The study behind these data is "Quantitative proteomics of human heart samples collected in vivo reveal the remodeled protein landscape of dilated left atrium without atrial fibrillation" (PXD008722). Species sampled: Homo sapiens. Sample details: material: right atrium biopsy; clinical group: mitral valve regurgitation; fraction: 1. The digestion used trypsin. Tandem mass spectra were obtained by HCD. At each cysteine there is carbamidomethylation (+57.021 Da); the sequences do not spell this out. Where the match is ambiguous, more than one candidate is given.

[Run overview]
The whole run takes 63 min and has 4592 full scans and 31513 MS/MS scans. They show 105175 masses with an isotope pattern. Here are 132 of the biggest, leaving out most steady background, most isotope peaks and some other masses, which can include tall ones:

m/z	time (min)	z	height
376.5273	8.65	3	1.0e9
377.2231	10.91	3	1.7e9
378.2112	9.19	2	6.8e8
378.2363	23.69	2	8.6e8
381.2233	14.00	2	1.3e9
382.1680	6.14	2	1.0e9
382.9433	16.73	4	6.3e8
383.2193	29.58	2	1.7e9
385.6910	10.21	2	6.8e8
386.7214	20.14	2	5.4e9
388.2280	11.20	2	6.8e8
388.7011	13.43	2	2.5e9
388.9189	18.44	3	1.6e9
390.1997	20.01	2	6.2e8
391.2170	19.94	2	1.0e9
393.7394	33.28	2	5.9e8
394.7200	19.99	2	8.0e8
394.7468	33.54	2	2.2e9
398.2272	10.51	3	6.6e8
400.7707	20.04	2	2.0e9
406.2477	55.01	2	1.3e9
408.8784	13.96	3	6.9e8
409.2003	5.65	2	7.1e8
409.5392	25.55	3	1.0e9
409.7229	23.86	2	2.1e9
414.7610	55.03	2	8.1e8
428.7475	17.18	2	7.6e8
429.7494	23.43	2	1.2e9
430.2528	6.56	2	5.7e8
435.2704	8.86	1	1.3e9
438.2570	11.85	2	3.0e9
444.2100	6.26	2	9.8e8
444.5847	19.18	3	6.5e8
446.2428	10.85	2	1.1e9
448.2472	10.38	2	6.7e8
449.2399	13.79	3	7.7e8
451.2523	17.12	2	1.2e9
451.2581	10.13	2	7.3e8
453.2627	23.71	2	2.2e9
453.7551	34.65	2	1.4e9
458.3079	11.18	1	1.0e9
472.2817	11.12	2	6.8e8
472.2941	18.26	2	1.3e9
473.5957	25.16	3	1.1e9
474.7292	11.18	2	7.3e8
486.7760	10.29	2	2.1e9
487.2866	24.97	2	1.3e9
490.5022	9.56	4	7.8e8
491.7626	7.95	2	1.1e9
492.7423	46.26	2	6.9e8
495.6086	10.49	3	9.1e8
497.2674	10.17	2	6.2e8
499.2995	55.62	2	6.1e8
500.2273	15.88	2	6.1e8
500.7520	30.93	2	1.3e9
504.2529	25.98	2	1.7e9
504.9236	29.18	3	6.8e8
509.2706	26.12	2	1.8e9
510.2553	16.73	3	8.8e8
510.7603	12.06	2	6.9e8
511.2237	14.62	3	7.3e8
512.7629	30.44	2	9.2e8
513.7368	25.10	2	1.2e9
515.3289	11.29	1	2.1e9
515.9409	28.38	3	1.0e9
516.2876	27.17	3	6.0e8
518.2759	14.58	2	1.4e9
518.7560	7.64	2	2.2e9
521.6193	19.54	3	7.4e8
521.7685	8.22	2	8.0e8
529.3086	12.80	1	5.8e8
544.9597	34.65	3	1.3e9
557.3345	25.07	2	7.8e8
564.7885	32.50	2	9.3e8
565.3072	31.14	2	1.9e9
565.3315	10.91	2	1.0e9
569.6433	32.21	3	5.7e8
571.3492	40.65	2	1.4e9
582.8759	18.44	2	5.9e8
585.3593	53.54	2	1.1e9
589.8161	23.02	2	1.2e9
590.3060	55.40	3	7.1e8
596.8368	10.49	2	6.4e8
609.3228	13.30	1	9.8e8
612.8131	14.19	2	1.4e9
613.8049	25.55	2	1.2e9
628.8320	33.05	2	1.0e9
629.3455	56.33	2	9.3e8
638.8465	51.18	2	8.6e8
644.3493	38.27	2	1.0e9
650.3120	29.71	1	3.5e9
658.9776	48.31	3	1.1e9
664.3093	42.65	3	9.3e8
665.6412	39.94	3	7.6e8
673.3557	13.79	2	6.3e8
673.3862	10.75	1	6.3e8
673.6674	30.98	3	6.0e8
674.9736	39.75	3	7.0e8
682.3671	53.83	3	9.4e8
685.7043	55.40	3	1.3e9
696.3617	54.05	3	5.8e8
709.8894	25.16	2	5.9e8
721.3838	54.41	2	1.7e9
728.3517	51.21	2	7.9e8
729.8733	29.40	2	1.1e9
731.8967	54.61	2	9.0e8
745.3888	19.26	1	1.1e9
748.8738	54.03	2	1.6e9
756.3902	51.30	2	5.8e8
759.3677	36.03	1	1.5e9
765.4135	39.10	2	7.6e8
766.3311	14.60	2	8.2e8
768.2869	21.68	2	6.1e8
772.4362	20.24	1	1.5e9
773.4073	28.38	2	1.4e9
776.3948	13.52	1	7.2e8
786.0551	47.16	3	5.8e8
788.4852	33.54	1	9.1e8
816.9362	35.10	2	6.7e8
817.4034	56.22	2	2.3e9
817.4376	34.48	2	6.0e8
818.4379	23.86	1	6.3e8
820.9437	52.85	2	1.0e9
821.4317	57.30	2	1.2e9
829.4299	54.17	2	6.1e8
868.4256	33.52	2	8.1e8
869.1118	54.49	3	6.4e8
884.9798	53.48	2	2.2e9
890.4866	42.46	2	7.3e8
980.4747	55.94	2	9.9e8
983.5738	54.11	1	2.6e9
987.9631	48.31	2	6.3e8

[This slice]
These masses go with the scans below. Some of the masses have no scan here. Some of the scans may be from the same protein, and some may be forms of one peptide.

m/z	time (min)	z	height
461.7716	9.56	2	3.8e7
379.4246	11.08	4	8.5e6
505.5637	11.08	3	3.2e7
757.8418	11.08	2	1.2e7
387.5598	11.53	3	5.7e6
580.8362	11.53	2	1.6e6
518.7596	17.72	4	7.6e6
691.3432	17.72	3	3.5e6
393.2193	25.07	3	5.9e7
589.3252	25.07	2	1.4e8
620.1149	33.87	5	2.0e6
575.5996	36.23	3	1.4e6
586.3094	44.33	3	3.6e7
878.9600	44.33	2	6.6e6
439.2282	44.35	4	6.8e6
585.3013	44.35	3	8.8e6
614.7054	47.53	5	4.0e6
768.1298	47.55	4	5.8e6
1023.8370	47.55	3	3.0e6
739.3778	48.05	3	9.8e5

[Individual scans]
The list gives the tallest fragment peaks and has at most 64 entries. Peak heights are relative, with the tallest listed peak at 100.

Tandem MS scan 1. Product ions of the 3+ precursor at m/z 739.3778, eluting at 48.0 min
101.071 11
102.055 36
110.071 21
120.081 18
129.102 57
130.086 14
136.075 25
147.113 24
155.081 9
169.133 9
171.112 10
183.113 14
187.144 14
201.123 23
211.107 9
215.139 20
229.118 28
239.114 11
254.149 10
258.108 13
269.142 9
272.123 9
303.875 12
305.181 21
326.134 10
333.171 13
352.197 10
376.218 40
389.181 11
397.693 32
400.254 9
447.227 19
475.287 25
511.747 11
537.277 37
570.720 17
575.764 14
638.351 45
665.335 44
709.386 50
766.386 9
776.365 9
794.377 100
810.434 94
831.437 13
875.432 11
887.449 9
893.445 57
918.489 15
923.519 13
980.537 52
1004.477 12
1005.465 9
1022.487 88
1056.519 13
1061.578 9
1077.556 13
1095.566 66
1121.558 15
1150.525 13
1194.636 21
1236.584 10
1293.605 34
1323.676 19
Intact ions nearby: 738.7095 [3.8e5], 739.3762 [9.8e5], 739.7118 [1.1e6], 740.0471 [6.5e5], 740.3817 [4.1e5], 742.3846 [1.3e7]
Ranked matches:
* HTLGQQEVEVDGLTAYVAGTK (confidence 0.99)
Peak identities: 101.071 imm. Q, 102.055 imm. E, 110.071 imm. H, 129.102 y1-18, 130.086 y1-17, 136.075 imm. Y, 147.113 y1, 171.112 internal-LG, 187.144 internal-TL-28, 201.123 internal-EV-28, 211.107 internal-EV-18, 215.139 internal-TL, 229.118 internal-EV, 239.114 b2, 258.108 internal-QE, 269.142 b5^2, 272.123 internal-VDG, 305.181 y3, 333.171 b6^2, 352.197 b3, 376.218 y4, 389.181 b7-17^2, 397.693 b7^2, 447.227 b8^2, 475.287 y5, 511.747 b9^2, 537.277 b5, 638.351 y6, 665.335 b6, 709.386 y7, 766.386 a7, 776.365 b7-18, 794.377 b7, 810.434 y8, 875.432 b8-18, 893.445 b8, 923.519 y9, 980.537 y10, 1004.477 b9-18, 1005.465 b9-17, 1022.487 b9, 1077.556 y11-18, 1095.566 y11, 1121.558 b10, 1194.636 y12, 1236.584 b11, 1293.605 b12, 1323.676 y13

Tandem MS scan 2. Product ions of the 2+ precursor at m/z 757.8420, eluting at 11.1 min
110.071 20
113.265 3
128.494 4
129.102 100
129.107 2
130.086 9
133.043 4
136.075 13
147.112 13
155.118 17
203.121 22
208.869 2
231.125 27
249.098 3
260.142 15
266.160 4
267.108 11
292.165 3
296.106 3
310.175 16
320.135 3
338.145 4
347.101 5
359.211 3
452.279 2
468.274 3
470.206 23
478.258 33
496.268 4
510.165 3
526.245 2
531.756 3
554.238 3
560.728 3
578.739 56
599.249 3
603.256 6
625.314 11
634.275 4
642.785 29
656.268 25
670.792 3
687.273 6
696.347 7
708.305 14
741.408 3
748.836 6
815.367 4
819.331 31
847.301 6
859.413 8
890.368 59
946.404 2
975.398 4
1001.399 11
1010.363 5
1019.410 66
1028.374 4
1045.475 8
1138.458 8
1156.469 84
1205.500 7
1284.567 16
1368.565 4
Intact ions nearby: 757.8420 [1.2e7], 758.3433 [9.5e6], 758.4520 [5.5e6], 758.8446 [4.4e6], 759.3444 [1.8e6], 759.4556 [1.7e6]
Ranked matches:
* VMKHEAYGECYK (confidence 0.99)
Peak identities: 110.071 imm. H, 129.102 y1-18, 130.086 y1-17, 133.043 imm. C(cam), 136.075 imm. Y, 147.112 y1, 203.121 a2, 249.098 internal-HE-18, 260.142 internal-MK, 266.160 internal-KH, 267.108 internal-HE, 292.165 y2-18, 310.175 y2, 320.135 internal-HEA-18, 338.145 internal-HEA, 347.101 internal-GEC, 359.211 b3, 468.274 a4, 470.206 y3, 478.258 b4-18, 496.268 b4, 510.165 internal-YGEC, 526.245 internal-MKHE, 578.739 y9^2, 599.249 y4, 603.256 b10^2, 625.314 b5, 634.275 y10-17^2, 642.785 y10^2, 656.268 y5, 696.347 b6, 708.305 y11^2, 748.836 prec-18^2, 819.331 y6, 859.413 b7, 890.368 y7, 1001.399 y8-18, 1019.410 y8, 1045.475 b9, 1138.458 y9-18, 1156.469 y9, 1205.500 b10, 1284.567 y10, 1368.565 b11

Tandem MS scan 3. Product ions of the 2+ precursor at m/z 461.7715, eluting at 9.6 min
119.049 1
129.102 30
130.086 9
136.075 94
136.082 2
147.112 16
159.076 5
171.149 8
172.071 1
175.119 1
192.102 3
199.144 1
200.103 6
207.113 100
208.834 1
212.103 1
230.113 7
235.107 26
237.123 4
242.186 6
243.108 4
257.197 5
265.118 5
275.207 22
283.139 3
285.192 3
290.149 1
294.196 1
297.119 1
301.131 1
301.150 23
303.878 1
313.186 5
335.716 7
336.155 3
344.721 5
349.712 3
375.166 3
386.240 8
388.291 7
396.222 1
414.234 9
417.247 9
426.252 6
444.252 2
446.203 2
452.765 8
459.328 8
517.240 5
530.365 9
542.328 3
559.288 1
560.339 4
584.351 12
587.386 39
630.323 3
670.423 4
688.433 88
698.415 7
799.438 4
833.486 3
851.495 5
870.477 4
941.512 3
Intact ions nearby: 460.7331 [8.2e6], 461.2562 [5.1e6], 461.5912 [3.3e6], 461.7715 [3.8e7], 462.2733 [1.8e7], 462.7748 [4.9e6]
Ranked matches:
* AYTGAAIKK (confidence 0.99)
Peak identities: 129.102 y1-18, 130.086 y1-17, 136.075 imm. Y, 147.112 y1, 159.076 internal-TG, 200.103 internal-GAA, 207.113 a2, 212.103 internal-TGA-18, 230.113 internal-TGA, 235.107 b2, 237.123 internal-YT-28, 242.186 internal-IK, 257.197 y2-18, 265.118 internal-YT, 275.207 y2, 294.196 y6^2, 301.150 internal-TGAA, 313.186 internal-GAAI, 335.716 y7-18^2, 336.155 b3, 344.721 y7^2, 375.166 b4-18, 388.291 y3, 417.247 y8-18^2, 426.252 y8^2, 446.203 b5-18, 452.765 prec-18^2, 459.328 y4, 517.240 b6-18, 530.365 y5, 587.386 y6, 630.323 b7-18, 670.423 y7-18, 688.433 y7, 833.486 y8-18, 851.495 y8

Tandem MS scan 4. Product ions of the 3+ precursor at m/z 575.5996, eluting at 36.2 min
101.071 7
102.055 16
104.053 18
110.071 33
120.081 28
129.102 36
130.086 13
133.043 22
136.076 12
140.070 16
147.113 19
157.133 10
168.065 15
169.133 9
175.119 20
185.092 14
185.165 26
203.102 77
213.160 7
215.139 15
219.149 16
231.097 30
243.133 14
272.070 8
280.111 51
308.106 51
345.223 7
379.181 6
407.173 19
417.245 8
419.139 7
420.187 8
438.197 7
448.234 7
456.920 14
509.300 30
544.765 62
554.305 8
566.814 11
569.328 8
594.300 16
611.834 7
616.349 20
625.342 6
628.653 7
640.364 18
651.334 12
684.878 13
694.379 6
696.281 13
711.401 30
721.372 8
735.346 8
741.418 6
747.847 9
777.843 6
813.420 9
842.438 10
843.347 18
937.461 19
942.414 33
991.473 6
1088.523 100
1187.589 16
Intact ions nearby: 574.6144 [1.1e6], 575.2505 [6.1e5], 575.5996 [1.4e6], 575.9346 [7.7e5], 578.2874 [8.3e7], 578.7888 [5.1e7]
Ranked matches:
* TECFVPD[Dehydrated]DKEEFVK (confidence 0.20)
* TECFVPDD[Dehydrated]KEEFVK (confidence 0.20)
Localization is not certain.
Peak identities, taking the likeliest candidate: 102.055 imm. E, 120.081 imm. F, 129.102 y1-18, 130.086 y1-17, 133.043 imm. C(cam), 147.113 y1, 203.102 a2, 231.097 b2, 407.173 internal-CFV, 438.197 internal-PD[Dehydrated]DK, 544.765 y9^2, 594.300 y10^2, 651.334 y5, 696.281 internal-PD[Dehydrated]DKEE, 747.847 y12^2, 991.473 y8, 1088.523 y9, 1187.589 y10

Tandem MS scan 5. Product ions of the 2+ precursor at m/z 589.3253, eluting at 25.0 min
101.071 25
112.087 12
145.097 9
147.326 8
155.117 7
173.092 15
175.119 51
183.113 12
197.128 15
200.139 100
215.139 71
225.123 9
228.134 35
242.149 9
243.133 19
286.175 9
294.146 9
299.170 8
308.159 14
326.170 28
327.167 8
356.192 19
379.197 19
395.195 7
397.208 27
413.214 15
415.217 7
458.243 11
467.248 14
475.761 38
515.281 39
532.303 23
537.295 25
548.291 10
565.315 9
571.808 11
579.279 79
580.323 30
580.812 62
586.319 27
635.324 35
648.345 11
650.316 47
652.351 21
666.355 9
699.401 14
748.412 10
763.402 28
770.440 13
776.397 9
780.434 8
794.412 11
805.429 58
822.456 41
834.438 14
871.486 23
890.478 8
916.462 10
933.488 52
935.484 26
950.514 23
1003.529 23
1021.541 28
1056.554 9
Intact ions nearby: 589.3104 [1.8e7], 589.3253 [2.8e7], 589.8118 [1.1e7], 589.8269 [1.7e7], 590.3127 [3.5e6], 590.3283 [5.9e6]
Ranked matches:
* NLQGISSFRR (confidence 0.99)
Peak identities: 101.071 imm. Q, 112.087 imm. R-17, 175.119 y1, 200.139 a2, 228.134 b2, 242.149 internal-LQ, 299.170 internal-LQG, 356.192 b3, 413.214 b4, 467.248 y8-17^2, 475.761 y8^2, 532.303 y9^2, 548.291 y4-17, 565.315 y4, 580.323 prec-18^2, 580.812 prec-17^2, 635.324 y5-17, 652.351 y5, 748.412 y6-17, 805.429 y7-17, 822.456 y7, 933.488 y8-17, 950.514 y8, 1003.529 b9

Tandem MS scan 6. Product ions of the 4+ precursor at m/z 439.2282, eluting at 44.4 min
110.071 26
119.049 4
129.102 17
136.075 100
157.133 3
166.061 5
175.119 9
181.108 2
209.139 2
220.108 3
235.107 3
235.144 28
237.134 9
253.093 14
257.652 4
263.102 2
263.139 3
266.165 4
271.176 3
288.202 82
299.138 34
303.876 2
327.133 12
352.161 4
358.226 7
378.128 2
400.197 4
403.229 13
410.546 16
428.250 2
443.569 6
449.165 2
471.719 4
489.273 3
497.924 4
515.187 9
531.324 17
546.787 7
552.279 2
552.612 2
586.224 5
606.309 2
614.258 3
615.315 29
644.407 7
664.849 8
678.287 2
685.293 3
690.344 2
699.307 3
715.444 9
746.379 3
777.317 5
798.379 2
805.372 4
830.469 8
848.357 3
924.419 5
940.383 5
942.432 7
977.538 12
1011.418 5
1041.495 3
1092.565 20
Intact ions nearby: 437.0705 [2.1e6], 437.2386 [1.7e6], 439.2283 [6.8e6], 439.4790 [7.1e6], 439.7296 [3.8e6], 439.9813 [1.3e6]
Ranked matches:
* VYYVHDFDALKDIR (confidence 0.99)
Peak identities: 110.071 imm. H, 136.075 imm. Y, 175.119 y1, 209.139 internal-VH-28, 235.107 internal-DF-28, 235.144 a2, 237.134 internal-VH, 253.093 internal-HD, 257.652 y4-17^2, 263.102 internal-DF, 263.139 b2, 266.165 y4^2, 271.176 y2-17, 288.202 y2, 299.138 internal-YY-28, 327.133 internal-YY, 352.161 internal-VHD, 358.226 y6^2, 378.128 internal-DFD, 400.197 internal-YVH, 403.229 y3, 410.546 y10^3, 428.250 internal-DALK, 443.569 y11^3, 449.165 internal-DFDA, 489.273 y8^2, 497.924 y12^3, 515.187 internal-HDFD, 531.324 y4, 546.787 y9^2, 552.279 y13^3, 552.612 y13^3 isotope, 606.309 y10-18^2, 615.315 y10^2, 644.407 y5, 664.849 y11^2, 715.444 y6, 746.379 y12^2, 830.469 y7, 924.419 b7, 977.538 y8, 1092.565 y9

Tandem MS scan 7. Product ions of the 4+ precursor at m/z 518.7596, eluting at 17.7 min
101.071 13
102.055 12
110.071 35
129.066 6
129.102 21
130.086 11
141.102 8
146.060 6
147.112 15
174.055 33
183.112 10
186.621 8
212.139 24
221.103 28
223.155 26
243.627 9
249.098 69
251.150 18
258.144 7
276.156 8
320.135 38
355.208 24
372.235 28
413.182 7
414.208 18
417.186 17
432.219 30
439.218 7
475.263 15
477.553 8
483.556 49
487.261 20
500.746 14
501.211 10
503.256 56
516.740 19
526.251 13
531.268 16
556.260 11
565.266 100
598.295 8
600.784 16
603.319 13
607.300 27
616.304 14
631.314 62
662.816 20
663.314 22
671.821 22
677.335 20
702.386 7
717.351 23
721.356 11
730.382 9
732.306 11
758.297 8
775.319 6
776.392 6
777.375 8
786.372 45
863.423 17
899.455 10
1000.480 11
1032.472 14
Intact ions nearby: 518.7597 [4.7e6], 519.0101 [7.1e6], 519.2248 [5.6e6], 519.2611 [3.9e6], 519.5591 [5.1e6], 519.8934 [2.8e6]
Ranked matches:
* RTSSAQVEGGVHSLHSYEK (confidence 0.99)
Peak identities: 101.071 imm. Q, 102.055 imm. E, 110.071 imm. H, 129.102 y1-18, 130.086 y1-17, 147.112 y1, 258.144 y2-18, 276.156 y2, 414.208 b4-18, 432.219 b4, 439.218 y3, 475.263 a5, 500.746 y8^2, 503.256 b5, 526.251 y4, 598.295 y11-18^2, 603.319 a6, 607.300 y11^2, 631.314 b6, 662.816 y12-18^2, 663.314 y5, 671.821 y12^2, 702.386 a7, 721.356 y13^2, 730.382 b7, 776.392 y6, 863.423 y7, 1000.480 y8

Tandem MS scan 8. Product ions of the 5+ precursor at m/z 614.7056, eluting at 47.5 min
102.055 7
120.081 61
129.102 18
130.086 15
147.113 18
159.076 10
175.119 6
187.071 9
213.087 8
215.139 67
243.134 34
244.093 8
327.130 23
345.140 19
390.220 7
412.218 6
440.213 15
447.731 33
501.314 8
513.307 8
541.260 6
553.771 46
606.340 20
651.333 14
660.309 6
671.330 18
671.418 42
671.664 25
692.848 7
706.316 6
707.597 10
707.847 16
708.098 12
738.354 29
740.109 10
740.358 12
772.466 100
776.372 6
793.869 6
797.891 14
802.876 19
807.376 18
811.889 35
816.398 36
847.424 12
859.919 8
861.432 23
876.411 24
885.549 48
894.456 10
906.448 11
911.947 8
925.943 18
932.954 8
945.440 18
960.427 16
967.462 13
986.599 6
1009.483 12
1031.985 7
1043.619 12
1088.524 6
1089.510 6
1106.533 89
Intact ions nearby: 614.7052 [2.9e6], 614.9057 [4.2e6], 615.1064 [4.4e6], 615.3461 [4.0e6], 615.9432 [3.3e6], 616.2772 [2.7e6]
Ranked matches:
* LEAQTRPFDIRTECFVPDDKEEFVK (confidence 0.90)
Peak identities: 102.055 imm. E, 120.081 imm. F, 129.102 y1-18, 130.086 y1-17, 147.113 y1, 215.139 a2, 243.134 b2, 390.220 y6^2, 447.731 y7^2, 553.771 y9^2, 651.333 y5, 671.330 y16^3, 671.664 y16^3 isotope, 894.456 y7, 932.954 b15^2, 1009.483 y8, 1088.524 b18^2, 1089.510 y9-17, 1106.533 y9

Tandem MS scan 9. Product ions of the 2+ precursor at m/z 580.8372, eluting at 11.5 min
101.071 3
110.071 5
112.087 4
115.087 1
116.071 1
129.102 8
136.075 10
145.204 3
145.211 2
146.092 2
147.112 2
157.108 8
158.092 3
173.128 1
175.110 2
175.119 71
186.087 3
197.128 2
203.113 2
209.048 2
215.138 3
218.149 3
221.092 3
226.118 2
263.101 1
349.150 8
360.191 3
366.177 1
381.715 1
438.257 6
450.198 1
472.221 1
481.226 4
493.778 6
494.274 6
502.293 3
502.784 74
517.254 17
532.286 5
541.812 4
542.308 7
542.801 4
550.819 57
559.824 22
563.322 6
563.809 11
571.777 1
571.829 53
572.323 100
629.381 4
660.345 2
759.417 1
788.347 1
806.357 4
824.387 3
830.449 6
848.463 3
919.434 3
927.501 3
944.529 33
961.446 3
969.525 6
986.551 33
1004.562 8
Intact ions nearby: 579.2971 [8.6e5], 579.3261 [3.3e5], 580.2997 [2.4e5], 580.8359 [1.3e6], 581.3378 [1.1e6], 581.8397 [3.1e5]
Ranked matches:
* RFVEQVARR (confidence 0.95)
Peak identities: 101.071 imm. Q, 112.087 imm. R-17, 157.108 y1-18, 158.092 y1-17, 175.119 y1, 493.778 b8^2, 494.274 y8-17^2, 502.784 y8^2, 532.286 b4, 571.829 prec-18^2, 572.323 prec-17^2, 629.381 y5, 660.345 b5, 759.417 b6, 830.449 b7, 969.525 b8-17, 986.551 b8, 1004.562 y8

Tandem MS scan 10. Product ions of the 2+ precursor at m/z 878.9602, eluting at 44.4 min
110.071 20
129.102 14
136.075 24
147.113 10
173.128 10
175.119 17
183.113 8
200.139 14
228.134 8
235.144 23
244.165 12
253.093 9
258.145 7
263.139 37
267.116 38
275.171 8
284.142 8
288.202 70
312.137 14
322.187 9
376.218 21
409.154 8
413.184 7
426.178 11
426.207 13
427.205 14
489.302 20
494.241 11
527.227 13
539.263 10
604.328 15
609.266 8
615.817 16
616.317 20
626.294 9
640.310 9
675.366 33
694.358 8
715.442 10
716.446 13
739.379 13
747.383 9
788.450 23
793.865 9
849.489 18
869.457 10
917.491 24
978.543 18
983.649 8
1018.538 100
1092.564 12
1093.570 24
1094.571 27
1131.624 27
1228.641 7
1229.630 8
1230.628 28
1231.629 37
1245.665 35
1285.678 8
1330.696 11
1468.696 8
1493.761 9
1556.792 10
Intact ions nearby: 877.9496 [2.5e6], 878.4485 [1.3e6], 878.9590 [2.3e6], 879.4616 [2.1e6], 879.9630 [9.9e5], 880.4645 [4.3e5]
Ranked matches:
* VYYVHDFDALKDIR as its M+3 isotope (confidence 0.90)
Peak identities: 110.071 imm. H, 136.075 imm. Y, 175.119 y1, 235.144 a2, 263.139 b2, 288.202 y2, 426.207 b3, 715.442 y6, 716.446 y6 isotope, 1092.564 y9, 1093.570 y9 isotope, 1094.571 y9 2nd isotope, 1229.630 y10, 1230.628 y10 isotope, 1231.629 y10 2nd isotope

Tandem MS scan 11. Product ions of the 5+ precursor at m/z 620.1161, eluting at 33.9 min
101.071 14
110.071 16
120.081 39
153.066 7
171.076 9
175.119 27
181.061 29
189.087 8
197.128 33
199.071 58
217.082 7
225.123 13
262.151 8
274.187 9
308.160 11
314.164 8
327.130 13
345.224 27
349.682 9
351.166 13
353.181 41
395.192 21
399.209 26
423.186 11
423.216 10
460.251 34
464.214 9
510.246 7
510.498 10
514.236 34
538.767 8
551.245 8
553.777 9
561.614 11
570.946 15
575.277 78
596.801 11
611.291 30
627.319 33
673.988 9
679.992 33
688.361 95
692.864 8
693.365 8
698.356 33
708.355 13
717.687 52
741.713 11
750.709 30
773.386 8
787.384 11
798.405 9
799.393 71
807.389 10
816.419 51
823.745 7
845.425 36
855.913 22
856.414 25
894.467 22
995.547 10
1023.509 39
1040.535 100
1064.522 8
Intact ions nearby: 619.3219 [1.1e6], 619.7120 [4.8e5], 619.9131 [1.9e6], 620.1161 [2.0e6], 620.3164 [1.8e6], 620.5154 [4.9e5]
Ranked matches:
* DRSPGRHGKPECPVHPTELVFALDHSR as its M+2 isotope (confidence 0.90)
Peak identities: 110.071 imm. H, 120.081 imm. F, 175.119 y1, 262.151 y2, 314.164 y5^2, 349.682 y6^2, 395.192 b7-17^2, 399.209 y3, 423.216 y7^2, 514.236 y4, 570.946 b15^3, 627.319 y5, 679.992 b18^3, 692.864 y12^2, 693.365 y12^2 isotope, 698.356 y6, 717.687 b19^3, 750.709 b20^3, 787.384 b14^2, 845.425 y7, 855.913 b15^2, 856.414 b15^2 isotope

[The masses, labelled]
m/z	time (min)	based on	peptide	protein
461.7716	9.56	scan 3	AYTGAAIKK	COL6A6
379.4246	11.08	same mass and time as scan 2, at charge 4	VMKHEAYGECYK	COL6A2
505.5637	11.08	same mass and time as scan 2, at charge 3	VMKHEAYGECYK	COL6A2
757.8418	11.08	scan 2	VMKHEAYGECYK	COL6A2
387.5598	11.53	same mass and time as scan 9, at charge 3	RFVEQVARR	COL6A2
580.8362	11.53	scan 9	RFVEQVARR	COL6A2
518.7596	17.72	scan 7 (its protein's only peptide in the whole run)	RTSSAQVEGGVHSLHSYEK	IMPDH2 (rests on one peptide)
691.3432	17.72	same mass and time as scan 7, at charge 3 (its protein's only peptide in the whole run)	RTSSAQVEGGVHSLHSYEK	IMPDH2 (rests on one peptide)
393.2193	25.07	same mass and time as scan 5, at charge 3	NLQGISSFRR	COL6A2
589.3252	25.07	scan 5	NLQGISSFRR	COL6A2
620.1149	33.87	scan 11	DRSPGRHGKPECPVHPTELVFALDHSR as its M+2 isotope	COL6A6
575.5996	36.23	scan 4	TECFVPD[Dehydrated]DKEEFVK (only a guess)	MYH6, if the peptide is right
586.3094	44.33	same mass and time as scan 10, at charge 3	VYYVHDFDALKDIR as its M+3 isotope	COL6A6
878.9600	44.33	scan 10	VYYVHDFDALKDIR as its M+3 isotope	COL6A6
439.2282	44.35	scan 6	VYYVHDFDALKDIR	COL6A6
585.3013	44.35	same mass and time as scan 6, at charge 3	VYYVHDFDALKDIR	COL6A6
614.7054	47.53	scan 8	LEAQTRPFDIRTECFVPDDKEEFVK	MYH6
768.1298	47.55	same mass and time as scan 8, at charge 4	LEAQTRPFDIRTECFVPDDKEEFVK	MYH6
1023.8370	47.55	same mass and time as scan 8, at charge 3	LEAQTRPFDIRTECFVPDDKEEFVK	MYH6
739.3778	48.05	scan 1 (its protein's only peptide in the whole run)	HTLGQQEVEVDGLTAYVAGTK	AMDHD2 (rests on one peptide)

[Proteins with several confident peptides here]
- Scans 2, 5 and 9: 3 peptides of Collagen alpha-2(VI) chain (COL6A2, P12110). These scans cover residues 121-130, 237-248 and 854-862 of its 1019 residues.
- Scans 3, 6, 10 and 11: 3 peptides of Collagen alpha-6(VI) chain (COL6A6, A6NMZ7). These scans cover residues 306-314, 590-603 and 1740-1766 of its 2263 residues.